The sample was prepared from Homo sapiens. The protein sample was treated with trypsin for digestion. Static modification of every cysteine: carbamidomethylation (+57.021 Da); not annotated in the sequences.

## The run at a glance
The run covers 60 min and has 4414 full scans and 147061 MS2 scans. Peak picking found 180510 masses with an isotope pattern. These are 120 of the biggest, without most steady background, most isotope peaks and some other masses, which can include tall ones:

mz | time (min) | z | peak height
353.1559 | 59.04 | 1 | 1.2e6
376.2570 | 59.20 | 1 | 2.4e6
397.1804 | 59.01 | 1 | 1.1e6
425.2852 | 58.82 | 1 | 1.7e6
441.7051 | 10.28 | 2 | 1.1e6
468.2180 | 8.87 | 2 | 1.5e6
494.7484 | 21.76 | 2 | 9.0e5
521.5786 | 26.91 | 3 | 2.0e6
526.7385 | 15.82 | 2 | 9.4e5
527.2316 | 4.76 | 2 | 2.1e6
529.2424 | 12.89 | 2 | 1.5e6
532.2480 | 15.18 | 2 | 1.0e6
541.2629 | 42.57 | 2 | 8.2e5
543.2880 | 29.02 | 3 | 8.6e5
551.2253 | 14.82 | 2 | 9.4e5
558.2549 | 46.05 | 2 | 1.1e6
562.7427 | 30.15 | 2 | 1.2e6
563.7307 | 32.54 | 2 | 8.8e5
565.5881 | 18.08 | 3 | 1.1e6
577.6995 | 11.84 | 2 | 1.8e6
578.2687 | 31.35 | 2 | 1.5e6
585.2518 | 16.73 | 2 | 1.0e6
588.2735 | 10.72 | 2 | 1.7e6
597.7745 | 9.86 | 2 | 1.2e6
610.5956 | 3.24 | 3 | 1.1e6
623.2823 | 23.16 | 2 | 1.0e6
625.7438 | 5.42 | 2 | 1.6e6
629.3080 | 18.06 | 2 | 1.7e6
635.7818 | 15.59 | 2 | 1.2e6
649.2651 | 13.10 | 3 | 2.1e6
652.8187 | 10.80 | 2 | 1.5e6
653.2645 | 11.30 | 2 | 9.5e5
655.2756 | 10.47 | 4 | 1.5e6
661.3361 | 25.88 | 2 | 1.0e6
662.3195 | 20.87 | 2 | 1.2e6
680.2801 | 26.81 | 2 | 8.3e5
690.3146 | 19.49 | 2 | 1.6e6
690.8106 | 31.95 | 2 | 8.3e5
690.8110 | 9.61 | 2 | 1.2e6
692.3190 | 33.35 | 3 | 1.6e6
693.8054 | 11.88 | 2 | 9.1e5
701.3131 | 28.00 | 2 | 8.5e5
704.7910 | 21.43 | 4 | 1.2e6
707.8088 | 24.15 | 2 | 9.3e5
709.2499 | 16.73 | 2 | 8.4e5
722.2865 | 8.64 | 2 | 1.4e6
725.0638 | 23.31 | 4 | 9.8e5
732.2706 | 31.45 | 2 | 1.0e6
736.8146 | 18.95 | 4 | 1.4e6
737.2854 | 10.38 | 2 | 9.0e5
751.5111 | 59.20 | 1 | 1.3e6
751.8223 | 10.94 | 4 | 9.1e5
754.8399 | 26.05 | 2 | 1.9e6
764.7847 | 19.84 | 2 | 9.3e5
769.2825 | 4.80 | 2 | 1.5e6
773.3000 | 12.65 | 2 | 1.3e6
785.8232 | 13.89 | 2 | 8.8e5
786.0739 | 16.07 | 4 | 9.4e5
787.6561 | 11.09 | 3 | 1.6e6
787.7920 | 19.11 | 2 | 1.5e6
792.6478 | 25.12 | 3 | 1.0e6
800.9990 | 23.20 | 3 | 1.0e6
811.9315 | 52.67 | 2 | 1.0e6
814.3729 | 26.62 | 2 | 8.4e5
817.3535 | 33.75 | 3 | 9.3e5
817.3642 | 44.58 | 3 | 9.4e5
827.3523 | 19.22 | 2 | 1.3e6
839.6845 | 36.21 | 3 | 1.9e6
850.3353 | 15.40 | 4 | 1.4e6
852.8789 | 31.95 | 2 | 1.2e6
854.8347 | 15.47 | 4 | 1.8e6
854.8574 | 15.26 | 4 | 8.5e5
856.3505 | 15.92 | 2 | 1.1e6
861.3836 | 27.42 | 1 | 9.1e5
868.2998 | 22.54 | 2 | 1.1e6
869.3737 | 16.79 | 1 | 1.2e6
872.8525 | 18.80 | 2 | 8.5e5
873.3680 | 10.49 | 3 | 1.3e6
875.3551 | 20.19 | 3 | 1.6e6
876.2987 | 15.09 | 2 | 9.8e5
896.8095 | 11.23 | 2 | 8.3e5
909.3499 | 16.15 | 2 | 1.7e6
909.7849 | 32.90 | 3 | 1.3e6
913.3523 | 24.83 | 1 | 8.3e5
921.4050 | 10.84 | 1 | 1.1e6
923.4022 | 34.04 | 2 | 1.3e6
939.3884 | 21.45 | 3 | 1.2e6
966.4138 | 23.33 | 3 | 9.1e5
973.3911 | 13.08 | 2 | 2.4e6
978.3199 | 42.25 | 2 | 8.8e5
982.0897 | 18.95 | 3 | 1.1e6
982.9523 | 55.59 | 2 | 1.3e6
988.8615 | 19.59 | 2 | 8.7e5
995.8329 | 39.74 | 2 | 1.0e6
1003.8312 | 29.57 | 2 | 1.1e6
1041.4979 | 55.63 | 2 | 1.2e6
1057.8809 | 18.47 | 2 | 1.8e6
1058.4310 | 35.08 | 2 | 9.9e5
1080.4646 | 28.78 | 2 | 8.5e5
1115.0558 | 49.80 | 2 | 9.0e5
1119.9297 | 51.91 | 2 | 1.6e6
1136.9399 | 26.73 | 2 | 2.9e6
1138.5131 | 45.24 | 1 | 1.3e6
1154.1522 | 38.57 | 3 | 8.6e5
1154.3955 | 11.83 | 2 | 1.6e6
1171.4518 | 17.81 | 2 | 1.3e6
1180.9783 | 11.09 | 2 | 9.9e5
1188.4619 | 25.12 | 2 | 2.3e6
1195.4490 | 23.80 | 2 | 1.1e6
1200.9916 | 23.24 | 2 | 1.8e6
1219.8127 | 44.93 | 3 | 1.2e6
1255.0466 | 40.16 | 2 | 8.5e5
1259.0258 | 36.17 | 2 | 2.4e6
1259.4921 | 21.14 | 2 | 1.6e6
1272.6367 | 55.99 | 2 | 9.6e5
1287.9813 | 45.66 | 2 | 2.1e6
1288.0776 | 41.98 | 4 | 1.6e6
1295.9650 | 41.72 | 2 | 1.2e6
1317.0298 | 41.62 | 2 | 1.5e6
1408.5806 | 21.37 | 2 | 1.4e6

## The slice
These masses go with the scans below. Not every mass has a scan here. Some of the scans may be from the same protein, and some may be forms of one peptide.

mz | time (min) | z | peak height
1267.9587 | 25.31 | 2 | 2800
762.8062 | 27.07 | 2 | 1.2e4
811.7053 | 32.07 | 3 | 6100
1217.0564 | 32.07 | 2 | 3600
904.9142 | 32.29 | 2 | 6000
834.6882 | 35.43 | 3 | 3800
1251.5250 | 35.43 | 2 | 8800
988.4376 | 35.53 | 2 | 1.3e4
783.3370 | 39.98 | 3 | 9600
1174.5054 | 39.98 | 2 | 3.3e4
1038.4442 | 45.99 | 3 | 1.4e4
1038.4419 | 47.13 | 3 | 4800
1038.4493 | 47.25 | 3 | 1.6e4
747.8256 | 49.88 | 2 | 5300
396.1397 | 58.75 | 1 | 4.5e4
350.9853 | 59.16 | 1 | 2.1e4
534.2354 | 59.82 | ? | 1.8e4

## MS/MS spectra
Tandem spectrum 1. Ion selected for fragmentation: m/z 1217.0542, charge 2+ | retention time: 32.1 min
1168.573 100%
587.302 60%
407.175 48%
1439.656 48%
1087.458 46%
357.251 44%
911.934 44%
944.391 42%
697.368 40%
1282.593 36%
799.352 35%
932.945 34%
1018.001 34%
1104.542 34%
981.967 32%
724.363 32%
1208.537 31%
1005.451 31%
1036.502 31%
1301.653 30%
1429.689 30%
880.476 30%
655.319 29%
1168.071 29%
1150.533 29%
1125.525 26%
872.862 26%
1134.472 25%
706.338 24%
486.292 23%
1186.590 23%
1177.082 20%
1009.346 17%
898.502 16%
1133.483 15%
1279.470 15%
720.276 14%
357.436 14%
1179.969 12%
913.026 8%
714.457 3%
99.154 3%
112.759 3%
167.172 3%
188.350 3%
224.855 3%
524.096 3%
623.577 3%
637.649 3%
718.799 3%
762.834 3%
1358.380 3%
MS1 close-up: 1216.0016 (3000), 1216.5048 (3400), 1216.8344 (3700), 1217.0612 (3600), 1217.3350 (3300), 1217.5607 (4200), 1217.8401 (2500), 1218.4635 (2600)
Proposed sequence: ISEKEHS(ph)LEDNSSPNSLEPLK
Posterior probability: 0.85
Lower-ranked matches: ISEKEHSLEDNSS(ph)PNSLEPLK - 0.05
From: Synaptotagmin-like protein 2 (SYTL2, Q9HCH5)
Annotated peaks (first sequence): y_3 = 357.251, y_4 = 486.292, b_5 = 587.302, b_6-H2O = 706.338, b_6 = 724.363, y_8-NH3 = 880.476, b_19++ = 1087.458, b_9 = 1133.483, b_10-H3PO4 = 1150.533, precursor-H3PO4++ = 1168.071, y_11-NH3 = 1168.573, precursor-NH3++ = 1208.537, y_13 = 1429.689

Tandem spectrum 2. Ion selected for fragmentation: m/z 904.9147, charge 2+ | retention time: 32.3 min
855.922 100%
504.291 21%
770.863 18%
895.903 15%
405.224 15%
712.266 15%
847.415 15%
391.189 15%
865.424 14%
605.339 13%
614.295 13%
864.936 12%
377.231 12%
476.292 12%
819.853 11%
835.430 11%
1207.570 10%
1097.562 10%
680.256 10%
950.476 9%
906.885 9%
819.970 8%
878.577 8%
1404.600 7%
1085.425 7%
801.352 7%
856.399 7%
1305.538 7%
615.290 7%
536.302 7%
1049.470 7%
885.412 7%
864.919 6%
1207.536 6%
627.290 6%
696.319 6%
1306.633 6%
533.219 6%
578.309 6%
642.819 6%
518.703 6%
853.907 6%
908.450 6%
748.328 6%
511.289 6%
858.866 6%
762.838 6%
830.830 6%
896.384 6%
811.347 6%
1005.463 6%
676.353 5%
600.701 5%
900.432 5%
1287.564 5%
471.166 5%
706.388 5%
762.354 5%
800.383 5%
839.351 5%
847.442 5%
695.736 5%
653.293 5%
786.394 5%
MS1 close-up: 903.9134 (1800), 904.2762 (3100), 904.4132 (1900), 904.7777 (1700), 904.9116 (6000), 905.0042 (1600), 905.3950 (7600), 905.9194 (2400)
Proposed sequence: LGPHVTTEYVGPS(ph)SER
Posterior probability: 0.65
Lower-ranked matches: LGPHVTTEYVGPSS(ph)ER - 0.30
From: Thrombospondin-2 (THBS2, P35442)
Annotated peaks (first sequence): a_4 = 377.231, y_3 = 391.189, b_4 = 405.224, b_5 = 504.291, b_6 = 605.339, y_6-H3PO4 = 614.295, b_7 = 706.388, y_6 = 712.266, y_14-H3PO4++ = 770.863, y_14++ = 819.853, b_8 = 835.430, precursor-H3PO4++ = 855.922, precursor-H2O++ = 895.903, y_9-H3PO4 = 1005.463, y_9-H2O = 1085.425, b_10 = 1097.562, y_11-H3PO4 = 1207.570, y_11 = 1305.538, y_12-H3PO4 = 1306.633, y_12 = 1404.600

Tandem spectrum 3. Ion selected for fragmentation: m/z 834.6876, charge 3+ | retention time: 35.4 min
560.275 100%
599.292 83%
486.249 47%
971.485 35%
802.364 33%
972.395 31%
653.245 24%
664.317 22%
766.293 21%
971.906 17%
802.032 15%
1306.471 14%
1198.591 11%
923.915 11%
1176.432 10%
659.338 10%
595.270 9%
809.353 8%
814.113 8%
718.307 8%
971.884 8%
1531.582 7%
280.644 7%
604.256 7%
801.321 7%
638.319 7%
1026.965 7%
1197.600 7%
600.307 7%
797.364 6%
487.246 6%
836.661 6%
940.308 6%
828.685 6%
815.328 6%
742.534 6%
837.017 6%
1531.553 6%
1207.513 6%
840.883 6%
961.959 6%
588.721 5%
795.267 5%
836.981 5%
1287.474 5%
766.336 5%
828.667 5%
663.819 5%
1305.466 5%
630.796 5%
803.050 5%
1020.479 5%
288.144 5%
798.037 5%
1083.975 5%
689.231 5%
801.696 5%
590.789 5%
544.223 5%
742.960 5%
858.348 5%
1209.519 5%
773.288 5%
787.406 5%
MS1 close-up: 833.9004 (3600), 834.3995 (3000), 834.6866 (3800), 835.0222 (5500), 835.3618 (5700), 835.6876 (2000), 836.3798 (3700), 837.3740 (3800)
Proposed sequence: S(ph)PADELSHCVEPEPSQVPGGSSR
Posterior probability: 0.90
Lower-ranked matches: nothing close
From: Synaptotagmin-like protein 2 (SYTL2, Q9HCH5)
Annotated peaks: y_6++ = 280.644, y_10++ = 486.249, y_6 = 560.275, b_10++ = 588.721, y_12-NH3++ = 590.789, b_6-H3PO4 = 595.270, y_12++ = 599.292, b_11-H3PO4++ = 604.256, internal-PEPSQV = 638.319, b_11++ = 653.245, y_7 = 659.338, y_13++ = 663.819, b_13++ = 766.293, y_8 = 787.406, precursor-H3PO4+++ = 802.032, precursor-H3PO4+++ 13C = 802.364, b_15-H3PO4++ = 809.353, precursor-H2O+++ = 828.685, b_15++ = 858.348, y_18++ = 961.959, y_10 = 971.485, b_17++ = 971.906, y_20++ = 1083.975, b_10 = 1176.432, y_12 = 1197.600, b_11-H3PO4 = 1207.513, b_11-H2O = 1287.474, b_11 = 1305.466, b_13 = 1531.582

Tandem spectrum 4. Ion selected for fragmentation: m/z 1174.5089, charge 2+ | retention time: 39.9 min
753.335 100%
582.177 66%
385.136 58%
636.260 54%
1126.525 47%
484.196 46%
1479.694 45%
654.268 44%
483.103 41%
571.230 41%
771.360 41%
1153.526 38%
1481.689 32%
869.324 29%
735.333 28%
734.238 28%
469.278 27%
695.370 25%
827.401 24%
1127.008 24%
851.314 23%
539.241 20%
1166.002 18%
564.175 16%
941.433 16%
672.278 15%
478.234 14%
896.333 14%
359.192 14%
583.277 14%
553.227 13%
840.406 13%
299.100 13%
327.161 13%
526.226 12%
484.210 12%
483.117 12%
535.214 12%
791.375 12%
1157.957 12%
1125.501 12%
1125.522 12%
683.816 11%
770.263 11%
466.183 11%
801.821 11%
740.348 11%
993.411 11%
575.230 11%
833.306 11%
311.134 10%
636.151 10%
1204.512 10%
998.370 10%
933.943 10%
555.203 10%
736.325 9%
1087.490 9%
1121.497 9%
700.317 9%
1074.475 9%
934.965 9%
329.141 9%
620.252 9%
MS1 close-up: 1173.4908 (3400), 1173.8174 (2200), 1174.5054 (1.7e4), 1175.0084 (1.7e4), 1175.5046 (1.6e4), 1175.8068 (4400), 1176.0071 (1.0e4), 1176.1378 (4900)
Proposed sequence: S(ph)AEDVSTVPTQPDNPFSHPDK
Posterior probability: 0.99
Lower-ranked matches: nothing close
From: Synaptotagmin-like protein 2 (SYTL2, Q9HCH5)
Annotated peaks: y_3 = 359.192, b_4-H3PO4 = 385.136, y_4-H2O = 478.234, b_4 = 483.117, b_5-H3PO4 = 484.210, b_5-H2O = 564.175, b_6-H3PO4 = 571.230, b_5 = 582.177, y_5 = 583.277, b_7-H3PO4 = 672.278, y_13++ = 740.348, b_7 = 770.263, b_8-H3PO4 = 771.360, y_7 = 827.401, y_15++ = 840.406, b_8-H2O = 851.314, b_8 = 869.324, y_8 = 941.433, precursor-H3PO4++ = 1125.522, y_10 = 1153.526, precursor-NH3++ = 1166.002, y_13 = 1479.694

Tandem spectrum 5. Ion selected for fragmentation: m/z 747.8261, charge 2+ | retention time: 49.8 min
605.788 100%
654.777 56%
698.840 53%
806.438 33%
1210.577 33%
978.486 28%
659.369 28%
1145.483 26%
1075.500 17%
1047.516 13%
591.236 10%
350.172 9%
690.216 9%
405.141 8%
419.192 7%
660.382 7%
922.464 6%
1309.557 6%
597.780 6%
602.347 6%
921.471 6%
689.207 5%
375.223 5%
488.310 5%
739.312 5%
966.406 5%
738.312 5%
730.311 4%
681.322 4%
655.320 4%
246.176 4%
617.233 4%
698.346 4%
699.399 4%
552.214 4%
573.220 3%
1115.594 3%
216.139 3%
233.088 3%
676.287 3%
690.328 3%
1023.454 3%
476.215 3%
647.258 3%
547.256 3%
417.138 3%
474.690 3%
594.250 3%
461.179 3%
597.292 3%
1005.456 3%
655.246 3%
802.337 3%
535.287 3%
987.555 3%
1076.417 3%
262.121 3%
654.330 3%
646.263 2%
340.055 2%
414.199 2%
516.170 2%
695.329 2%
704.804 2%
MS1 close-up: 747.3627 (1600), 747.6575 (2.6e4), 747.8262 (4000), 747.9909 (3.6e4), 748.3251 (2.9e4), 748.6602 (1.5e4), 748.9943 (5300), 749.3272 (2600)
Proposed sequence: SVYS(ph)GDFGNLEVK
Posterior probability: 0.99
Lower-ranked matches: nothing close
From: Synaptotagmin-like protein 2 (SYTL2, Q9HCH5)
Annotated peaks: internal-S(ph)GD = 340.055, b_3 = 350.172, y_3 = 375.223, internal-GNLE = 414.199, b_4-H3PO4 = 419.192, b_5-H3PO4 = 476.215, y_4 = 488.310, b_6-H3PO4 = 591.236, y_5 = 602.347, y_11-H3PO4++ = 605.788, y_11-NH3++ = 646.263, y_11++ = 654.777, y_12-H3PO4++ = 655.320, y_6 = 659.369, b_6 = 689.207, precursor-H3PO4++ = 698.840, b_7-H3PO4 = 738.312, precursor-NH3++ = 739.312, y_7 = 806.438, y_8 = 921.471, y_9 = 978.486, y_10-H3PO4 = 1047.516, y_10 = 1145.483, y_11-H3PO4 = 1210.577

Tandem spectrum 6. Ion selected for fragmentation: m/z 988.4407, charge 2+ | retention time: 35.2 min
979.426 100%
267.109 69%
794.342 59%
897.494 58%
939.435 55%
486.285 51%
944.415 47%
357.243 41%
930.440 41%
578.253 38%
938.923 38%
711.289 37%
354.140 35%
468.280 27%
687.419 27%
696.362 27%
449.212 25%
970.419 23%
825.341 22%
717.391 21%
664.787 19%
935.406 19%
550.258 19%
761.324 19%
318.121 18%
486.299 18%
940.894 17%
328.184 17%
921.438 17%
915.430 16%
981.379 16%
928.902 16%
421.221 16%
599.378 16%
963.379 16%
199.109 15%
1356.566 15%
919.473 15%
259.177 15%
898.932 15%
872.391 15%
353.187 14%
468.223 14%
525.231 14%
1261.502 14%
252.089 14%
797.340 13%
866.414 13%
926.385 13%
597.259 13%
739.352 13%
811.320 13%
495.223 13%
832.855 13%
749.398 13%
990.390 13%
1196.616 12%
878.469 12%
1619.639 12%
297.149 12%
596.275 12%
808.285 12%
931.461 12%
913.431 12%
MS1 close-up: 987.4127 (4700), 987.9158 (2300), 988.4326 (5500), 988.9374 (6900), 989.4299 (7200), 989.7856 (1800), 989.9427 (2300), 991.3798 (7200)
Proposed sequence: EHSLEDNSS(ph)PNSLEPLK
Posterior probability: 0.70
Lower-ranked matches: EHSLEDNS(ph)SPNSLEPLK - 0.25
From: Synaptotagmin-like protein 2 (SYTL2, Q9HCH5)
Annotated peaks (first sequence): b_2 = 267.109, b_3 = 354.140, y_3 = 357.243, b_4-H2O = 449.212, y_4-H2O = 468.280, y_4 = 486.285, b_5-H2O = 578.253, b_5 = 596.275, y_5 = 599.378, b_6 = 711.289, b_14-H3PO4++ = 761.324, a_7 = 797.340, b_7 = 825.341, y_8 = 897.494, precursor-H3PO4++ = 939.435, precursor-H2O++ = 979.426, b_9-H3PO4 = 981.379, b_14 = 1619.639

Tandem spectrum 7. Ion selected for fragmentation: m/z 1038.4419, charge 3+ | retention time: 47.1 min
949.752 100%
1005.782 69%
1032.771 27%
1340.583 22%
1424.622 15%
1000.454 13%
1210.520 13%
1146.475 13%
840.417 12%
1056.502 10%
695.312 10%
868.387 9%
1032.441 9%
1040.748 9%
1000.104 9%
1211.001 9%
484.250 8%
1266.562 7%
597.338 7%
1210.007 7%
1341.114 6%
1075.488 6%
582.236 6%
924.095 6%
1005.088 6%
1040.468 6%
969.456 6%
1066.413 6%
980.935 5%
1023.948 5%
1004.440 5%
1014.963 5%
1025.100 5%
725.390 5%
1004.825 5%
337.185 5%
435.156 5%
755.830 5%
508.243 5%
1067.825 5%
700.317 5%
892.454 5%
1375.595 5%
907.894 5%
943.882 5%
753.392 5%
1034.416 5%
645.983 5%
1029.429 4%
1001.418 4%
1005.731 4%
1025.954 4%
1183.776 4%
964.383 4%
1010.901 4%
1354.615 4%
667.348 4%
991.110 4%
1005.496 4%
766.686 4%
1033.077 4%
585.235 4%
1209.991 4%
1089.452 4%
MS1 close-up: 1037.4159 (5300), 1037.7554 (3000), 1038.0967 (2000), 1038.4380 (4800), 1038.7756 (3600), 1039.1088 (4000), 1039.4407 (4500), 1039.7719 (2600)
Proposed sequence: S(ph)VPAFLQDESDDRETDTASESSYQLSR
Posterior probability: 0.90
Lower-ranked matches: nothing close
From: Synaptotagmin-like protein 2 (SYTL2, Q9HCH5)
Annotated peaks: b_4-H3PO4 = 337.185, b_4 = 435.156, b_5-H3PO4 = 484.250, b_5 = 582.236, b_6-H3PO4 = 597.338, b_6 = 695.312, b_7-H3PO4 = 725.390, y_6 = 753.392, y_7 = 840.417, y_25+++ = 949.752, y_8 = 969.456, precursor-H3PO4+++ = 1005.782, y_18++ = 1023.948, b_18++ = 1029.429, precursor-H2O+++ = 1032.441, precursor-NH3+++ = 1032.771, y_9 = 1056.502, y_21++ = 1210.007, y_22++ = 1266.562, y_24++ = 1375.595

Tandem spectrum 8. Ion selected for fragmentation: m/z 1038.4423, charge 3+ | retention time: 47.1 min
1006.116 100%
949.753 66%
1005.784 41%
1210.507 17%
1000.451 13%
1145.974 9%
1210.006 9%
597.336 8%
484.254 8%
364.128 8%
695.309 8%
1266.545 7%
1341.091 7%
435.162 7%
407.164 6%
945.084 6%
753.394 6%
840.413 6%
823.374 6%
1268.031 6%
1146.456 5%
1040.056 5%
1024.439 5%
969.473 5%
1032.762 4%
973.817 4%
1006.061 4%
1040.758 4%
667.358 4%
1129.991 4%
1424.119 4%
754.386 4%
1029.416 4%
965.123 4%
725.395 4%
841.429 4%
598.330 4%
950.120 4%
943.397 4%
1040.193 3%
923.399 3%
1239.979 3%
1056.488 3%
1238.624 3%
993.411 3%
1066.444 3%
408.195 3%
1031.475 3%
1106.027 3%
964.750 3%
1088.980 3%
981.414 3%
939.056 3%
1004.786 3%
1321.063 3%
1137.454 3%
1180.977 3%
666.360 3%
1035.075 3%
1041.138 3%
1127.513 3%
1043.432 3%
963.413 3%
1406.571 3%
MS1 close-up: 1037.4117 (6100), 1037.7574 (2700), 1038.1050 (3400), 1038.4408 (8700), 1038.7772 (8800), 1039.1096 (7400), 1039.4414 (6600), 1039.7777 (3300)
The same precursor as scan 7 and at about the same time. Recurring here: scan 7's b_18++, y_6, y_7, y_8, y_9, y_21++, y_22++ and y_25+++.
Proposed sequence: S(ph)VPAFLQDESDDRETDTASESSYQLSR
Posterior probability: 0.99
Lower-ranked matches: nothing close
From: Synaptotagmin-like protein 2 (SYTL2, Q9HCH5)
Annotated peaks: b_3 = 364.128, a_4 = 407.164, b_4 = 435.162, b_5-H3PO4 = 484.254, b_6-H3PO4 = 597.336, y_5 = 666.360, b_6 = 695.309, b_7-H3PO4 = 725.395, y_6 = 753.394, b_7 = 823.374, y_7 = 840.413, y_25+++ = 949.753, y_8 = 969.473, precursor-H3PO4+++ = 1005.784, precursor-H3PO4+++ 13C = 1006.116, b_18++ = 1029.416, precursor-NH3+++ = 1032.762, y_9 = 1056.488, y_10 = 1127.513, b_20++ = 1137.454, y_20++ = 1145.974, b_21++ = 1180.977, y_21++ = 1210.006, y_21++ 13C = 1210.507, y_22++ = 1266.545, b_24-H3PO4++ = 1321.063, y_25++ = 1424.119

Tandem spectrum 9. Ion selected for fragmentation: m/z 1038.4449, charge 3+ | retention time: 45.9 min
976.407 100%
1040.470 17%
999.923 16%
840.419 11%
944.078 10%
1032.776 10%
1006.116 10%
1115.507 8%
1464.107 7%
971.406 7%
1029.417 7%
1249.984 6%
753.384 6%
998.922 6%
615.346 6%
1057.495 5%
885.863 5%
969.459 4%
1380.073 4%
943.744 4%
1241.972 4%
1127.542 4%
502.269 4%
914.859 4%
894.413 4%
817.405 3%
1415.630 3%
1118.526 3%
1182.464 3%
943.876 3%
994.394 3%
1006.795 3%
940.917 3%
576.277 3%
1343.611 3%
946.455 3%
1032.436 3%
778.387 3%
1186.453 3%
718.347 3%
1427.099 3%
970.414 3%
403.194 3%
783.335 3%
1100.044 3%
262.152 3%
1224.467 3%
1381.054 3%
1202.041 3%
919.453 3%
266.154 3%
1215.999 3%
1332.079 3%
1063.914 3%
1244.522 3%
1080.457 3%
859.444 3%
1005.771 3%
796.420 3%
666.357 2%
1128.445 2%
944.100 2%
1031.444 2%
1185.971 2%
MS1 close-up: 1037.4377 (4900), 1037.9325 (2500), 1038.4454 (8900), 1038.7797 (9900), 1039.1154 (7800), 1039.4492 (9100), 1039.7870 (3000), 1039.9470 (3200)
Same precursor as scan 8. A modification may sit on another residue here, which would move the fragments between the two sites. The peaks in common include that scan's b_18++, y_5, y_6, y_7 and y_8.
Proposed sequence: SVPAFLQDES(ph)DDRETDTASESSYQLSR
Posterior probability: 0.60
Lower-ranked matches: SVPAFLQDESDDRET(ph)DTASESSYQLSR - 0.35
From: Synaptotagmin-like protein 2 (SYTL2, Q9HCH5)
Annotated peaks (first sequence): y_2 = 262.152, b_3-H2O = 266.154, b_5 = 502.269, b_6 = 615.346, y_5 = 666.357, y_6 = 753.384, y_7 = 840.419, b_15++ = 885.863, y_8 = 969.459, y_17-H2O++ = 971.406, y_25+++ = 976.407, precursor-H3PO4+++ = 1005.771, b_18++ = 1029.417, precursor-H2O+++ = 1032.436, precursor-NH3+++ = 1032.776, y_18++ = 1063.914, y_10 = 1127.542, y_19++ = 1128.445, y_20++ = 1185.971, b_22-NH3++ = 1215.999, b_22++ = 1224.467, y_21++ = 1249.984, y_12 = 1343.611, y_23++ = 1380.073, y_25++ = 1464.107

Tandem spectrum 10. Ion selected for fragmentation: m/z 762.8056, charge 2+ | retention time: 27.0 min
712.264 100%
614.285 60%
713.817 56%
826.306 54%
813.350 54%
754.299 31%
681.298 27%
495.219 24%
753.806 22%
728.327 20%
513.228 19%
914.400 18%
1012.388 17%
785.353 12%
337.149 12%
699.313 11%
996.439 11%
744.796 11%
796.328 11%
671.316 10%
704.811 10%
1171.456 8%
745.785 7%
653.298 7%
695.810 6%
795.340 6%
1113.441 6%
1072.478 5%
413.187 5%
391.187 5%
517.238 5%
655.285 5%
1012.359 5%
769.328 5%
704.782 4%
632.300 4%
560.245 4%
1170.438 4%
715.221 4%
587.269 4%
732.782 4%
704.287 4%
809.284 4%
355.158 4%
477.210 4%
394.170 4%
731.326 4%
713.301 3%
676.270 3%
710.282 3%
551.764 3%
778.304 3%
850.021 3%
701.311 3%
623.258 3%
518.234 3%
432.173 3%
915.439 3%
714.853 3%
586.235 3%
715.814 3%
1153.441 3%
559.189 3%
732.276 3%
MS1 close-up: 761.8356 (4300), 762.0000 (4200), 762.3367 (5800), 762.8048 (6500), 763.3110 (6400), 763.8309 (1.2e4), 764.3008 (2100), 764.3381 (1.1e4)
Proposed sequence: unidentified

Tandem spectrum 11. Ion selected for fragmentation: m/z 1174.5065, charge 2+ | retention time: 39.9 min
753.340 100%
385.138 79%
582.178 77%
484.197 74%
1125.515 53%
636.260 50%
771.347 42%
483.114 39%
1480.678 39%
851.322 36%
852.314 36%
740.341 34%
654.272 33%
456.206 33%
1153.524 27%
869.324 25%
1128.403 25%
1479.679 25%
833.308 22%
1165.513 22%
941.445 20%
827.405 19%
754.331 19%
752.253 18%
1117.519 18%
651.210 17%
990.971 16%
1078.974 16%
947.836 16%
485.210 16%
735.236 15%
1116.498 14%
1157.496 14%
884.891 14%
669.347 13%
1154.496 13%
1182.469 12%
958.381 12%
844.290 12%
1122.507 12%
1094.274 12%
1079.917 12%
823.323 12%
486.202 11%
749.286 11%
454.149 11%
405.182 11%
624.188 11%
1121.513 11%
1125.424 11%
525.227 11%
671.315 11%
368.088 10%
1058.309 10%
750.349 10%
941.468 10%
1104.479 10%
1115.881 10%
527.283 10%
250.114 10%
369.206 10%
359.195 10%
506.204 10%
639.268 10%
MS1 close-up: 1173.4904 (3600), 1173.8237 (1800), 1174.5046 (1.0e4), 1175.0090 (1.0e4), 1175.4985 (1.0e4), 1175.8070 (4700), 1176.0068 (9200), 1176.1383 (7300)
The same precursor as scan 4 and at about the same time. The peaks in common include that scan's b_5, b_8, y_3, y_7, y_8, y_10, y_13 and y_13++.
Proposed sequence: S(ph)AEDVSTVPTQPDNPFSHPDK
Posterior probability: 0.90
Lower-ranked matches: nothing close
From: Synaptotagmin-like protein 2 (SYTL2, Q9HCH5)
Annotated peaks: y_3 = 359.195, b_3 = 368.088, b_4-H3PO4 = 385.138, b_4 = 483.114, b_5-H3PO4 = 484.197, b_5 = 582.178, b_6-H2O = 651.210, y_13++ = 740.341, b_7-H2O = 752.253, b_8-H3PO4 = 771.347, y_7 = 827.405, b_8-H2O = 851.322, b_8 = 869.324, y_8 = 941.445, y_18++ = 990.971, precursor-H3PO4++ = 1125.515, y_10 = 1153.524, precursor-H2O++ = 1165.513, y_13 = 1479.679, y_13 13C = 1480.678

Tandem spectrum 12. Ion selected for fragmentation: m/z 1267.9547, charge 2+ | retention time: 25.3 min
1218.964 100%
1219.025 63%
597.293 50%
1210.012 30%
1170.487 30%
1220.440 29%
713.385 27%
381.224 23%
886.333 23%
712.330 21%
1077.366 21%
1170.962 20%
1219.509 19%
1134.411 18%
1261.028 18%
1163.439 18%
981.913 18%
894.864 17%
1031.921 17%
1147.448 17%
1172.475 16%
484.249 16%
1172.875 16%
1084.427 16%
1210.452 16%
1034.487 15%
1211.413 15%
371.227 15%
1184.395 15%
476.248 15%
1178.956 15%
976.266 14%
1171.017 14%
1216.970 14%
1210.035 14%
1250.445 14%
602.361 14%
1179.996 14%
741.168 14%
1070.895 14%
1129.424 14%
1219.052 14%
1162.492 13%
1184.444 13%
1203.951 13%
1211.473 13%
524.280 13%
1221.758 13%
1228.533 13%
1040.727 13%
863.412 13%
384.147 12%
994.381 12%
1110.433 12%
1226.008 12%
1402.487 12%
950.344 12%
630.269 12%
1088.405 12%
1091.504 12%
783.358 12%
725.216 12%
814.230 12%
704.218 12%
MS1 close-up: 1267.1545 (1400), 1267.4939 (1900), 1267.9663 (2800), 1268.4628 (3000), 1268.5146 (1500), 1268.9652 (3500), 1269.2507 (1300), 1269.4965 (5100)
Proposed sequence: IGISSEENDDNS(ph)DES(ph)ADSEPHK
Posterior probability: 0.60
Lower-ranked matches: IGISS(ph)EENDDNSDES(ph)ADSEPHK - 0.15; IGIS(ph)SEENDDNSDES(ph)ADSEPHK - 0.05; IGISS(ph)EENDDNS(ph)DESADSEPHK - 0.05
From: PR domain zinc finger protein 15 (PRDM15, P57071)
Annotated peaks (first sequence): b_4 = 371.227, y_3 = 381.224, y_5 = 597.293, y_6 = 712.330, y_7 = 783.358, y_8 = 950.344, y_19-H3PO4++ = 1077.366, y_21++ = 1211.413, precursor-H3PO4++ = 1218.964

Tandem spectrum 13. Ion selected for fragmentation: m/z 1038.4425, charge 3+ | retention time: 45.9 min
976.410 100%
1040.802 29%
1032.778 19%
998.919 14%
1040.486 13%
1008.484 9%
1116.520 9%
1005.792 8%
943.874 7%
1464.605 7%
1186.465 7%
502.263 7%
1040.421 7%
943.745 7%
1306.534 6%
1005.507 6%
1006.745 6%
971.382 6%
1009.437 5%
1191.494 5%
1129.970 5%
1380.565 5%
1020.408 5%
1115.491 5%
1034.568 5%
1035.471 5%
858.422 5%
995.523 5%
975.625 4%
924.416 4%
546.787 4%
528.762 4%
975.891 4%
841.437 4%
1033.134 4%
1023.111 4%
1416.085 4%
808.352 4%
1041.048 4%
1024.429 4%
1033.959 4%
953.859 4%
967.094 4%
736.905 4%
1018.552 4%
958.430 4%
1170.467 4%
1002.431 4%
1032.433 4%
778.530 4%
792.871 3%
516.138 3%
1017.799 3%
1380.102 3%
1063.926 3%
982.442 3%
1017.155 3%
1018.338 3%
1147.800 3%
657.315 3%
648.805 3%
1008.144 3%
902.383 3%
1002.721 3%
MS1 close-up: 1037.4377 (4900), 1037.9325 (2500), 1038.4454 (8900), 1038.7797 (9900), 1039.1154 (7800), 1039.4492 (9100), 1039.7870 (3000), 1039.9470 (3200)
Proposed sequence: SVPAFLQDESDDRETDTASES(ph)SYQLSR
Posterior probability: 0.15
Lower-ranked matches: SVPAFLQDESDDRETDTASESS(ph)YQLSR - 0.15; SVPAFLQDESDDRETDTASESSYQLS(ph)R - 0.15; SVPAFLQDESDDRETDTASESSY(ph)QLSR - 0.05
From: Synaptotagmin-like protein 2 (SYTL2, Q9HCH5), if the peptide is right
Annotated peaks (first sequence): b_5 = 502.263, b_8 = 858.422, y_25+++ = 976.410, precursor-H3PO4+++ = 1005.792, y_26+++ = 1009.437, y_17++ = 1020.408, b_19-NH3++ = 1024.429, precursor-H2O+++ = 1032.433, y_18++ = 1063.926, y_22++ = 1306.534

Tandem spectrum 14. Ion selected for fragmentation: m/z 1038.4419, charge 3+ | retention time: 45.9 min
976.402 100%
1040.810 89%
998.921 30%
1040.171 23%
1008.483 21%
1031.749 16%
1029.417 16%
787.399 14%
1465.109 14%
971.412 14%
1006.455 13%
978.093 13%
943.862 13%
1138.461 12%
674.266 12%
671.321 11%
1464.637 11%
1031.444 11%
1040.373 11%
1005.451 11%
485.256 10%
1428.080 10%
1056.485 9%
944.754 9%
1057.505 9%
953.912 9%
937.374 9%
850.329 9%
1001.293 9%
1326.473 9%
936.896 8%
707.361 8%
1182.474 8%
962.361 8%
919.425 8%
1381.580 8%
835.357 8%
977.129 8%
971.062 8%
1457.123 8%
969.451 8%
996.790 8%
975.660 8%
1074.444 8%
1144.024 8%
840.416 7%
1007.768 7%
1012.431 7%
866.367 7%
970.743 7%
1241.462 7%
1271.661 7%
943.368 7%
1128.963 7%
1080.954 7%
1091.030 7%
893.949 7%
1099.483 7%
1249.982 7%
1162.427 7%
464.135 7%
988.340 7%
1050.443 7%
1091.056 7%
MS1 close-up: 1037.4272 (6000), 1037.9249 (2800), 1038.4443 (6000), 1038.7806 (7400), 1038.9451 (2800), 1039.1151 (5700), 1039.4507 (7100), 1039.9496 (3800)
Proposed sequence: SVPAFLQDESDDRET(ph)DTASESSYQLSR
Posterior probability: 0.40
Lower-ranked matches: SVPAFLQDESDDRETDT(ph)ASESSYQLSR - 0.20; SVPAFLQDES(ph)DDRETDTASESSYQLSR - 0.20; SVPAFLQDESDDRETDTAS(ph)ESSYQLSR - 0.05
From: Synaptotagmin-like protein 2 (SYTL2, Q9HCH5)
Annotated peaks (first sequence): y_7 = 840.416, b_16++ = 943.368, b_16++ 13C = 943.862, y_8 = 969.451, y_17-H3PO4++ = 971.412, y_25+++ = 976.402, b_18++ = 1029.417, y_9 = 1056.485, y_21-NH3++ = 1241.462, y_21++ = 1249.982, y_26-H3PO4++ = 1464.637

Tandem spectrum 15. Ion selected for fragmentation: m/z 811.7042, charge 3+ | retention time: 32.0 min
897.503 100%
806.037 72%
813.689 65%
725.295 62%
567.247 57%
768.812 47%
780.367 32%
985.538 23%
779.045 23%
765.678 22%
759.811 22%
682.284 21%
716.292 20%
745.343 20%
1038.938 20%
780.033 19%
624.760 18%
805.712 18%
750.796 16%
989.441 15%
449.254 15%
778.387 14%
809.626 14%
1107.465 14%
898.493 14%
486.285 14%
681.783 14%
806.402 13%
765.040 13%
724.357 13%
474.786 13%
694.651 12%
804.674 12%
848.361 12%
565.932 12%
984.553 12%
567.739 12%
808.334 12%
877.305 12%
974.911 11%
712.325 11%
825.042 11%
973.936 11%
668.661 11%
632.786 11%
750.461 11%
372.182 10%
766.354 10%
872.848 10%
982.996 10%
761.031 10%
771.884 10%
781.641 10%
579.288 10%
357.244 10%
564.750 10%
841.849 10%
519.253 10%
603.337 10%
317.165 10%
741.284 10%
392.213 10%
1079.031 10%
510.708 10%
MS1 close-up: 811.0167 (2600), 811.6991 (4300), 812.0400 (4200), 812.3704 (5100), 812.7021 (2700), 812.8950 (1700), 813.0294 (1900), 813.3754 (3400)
Same neutral mass as scan 1, in a different charge state and at about the same time. Recurring here: that scan's b_6, y_3 and y_4.
Proposed sequence: ISEKEHS(ph)LEDNSSPNSLEPLK
Posterior probability: 0.80
Lower-ranked matches: IS(ph)EKEHSLEDNSSPNSLEPLK - 0.10
From: Synaptotagmin-like protein 2 (SYTL2, Q9HCH5)
Annotated peaks (first sequence): y_3 = 357.244, y_7-NH3++ = 392.213, y_8++ = 449.254, y_4 = 486.285, b_9++ = 567.247, b_10++ = 624.760, b_11-H3PO4++ = 632.786, b_11++ = 681.783, b_11++ 13C = 682.284, b_12-H2O++ = 716.292, b_6 = 724.357, b_12++ = 725.295, b_13-H2O++ = 759.811, b_13++ = 768.812, y_14++ = 771.884, precursor-H3PO4+++ = 779.045, precursor-H2O+++ = 805.712, precursor-NH3+++ = 806.037, y_15-H3PO4++ = 806.402, b_14-H2O++ = 808.334, y_8 = 897.503, b_18++ = 1038.938

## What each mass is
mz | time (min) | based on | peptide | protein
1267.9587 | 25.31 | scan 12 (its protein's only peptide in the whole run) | IGISSEENDDNS(ph)DES(ph)ADSEPHK (site uncertain) | PRDM15 (rests on one peptide)
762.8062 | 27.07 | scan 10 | unknown | -
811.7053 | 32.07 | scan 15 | ISEKEHS(ph)LEDNSSPNSLEPLK (site uncertain) | SYTL2
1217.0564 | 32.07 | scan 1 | ISEKEHS(ph)LEDNSSPNSLEPLK (site uncertain) | SYTL2
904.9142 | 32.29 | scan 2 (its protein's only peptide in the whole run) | LGPHVTTEYVGPS(ph)SER (site uncertain) | THBS2 (rests on one peptide)
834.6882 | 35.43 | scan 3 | S(ph)PADELSHCVEPEPSQVPGGSSR | SYTL2
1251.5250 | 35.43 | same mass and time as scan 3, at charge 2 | S(ph)PADELSHCVEPEPSQVPGGSSR | SYTL2
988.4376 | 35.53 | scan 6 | EHSLEDNSS(ph)PNSLEPLK (site uncertain) | SYTL2
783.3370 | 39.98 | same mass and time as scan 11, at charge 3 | S(ph)AEDVSTVPTQPDNPFSHPDK | SYTL2
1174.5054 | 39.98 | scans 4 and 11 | S(ph)AEDVSTVPTQPDNPFSHPDK | SYTL2
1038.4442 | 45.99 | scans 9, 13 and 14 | SVPAFLQDES(ph)DDRETDTASESSYQLSR (site uncertain) | SYTL2
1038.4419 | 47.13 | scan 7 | S(ph)VPAFLQDESDDRETDTASESSYQLSR | SYTL2
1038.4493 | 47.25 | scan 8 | S(ph)VPAFLQDESDDRETDTASESSYQLSR | SYTL2
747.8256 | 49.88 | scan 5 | SVYS(ph)GDFGNLEVK | SYTL2
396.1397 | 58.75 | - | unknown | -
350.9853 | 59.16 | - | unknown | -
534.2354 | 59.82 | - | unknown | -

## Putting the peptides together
- Scans 1, 3, 4, 5, 6, 7, 8, 9, 11, 14 and 15: 6 peptides of Synaptotagmin-like protein 2 (SYTL2, Q9HCH5). These scans cover residues 310-330, 460-482, 535-555, 562-588 and 617-629 of its 934 residues. Scan 13 may belong here too.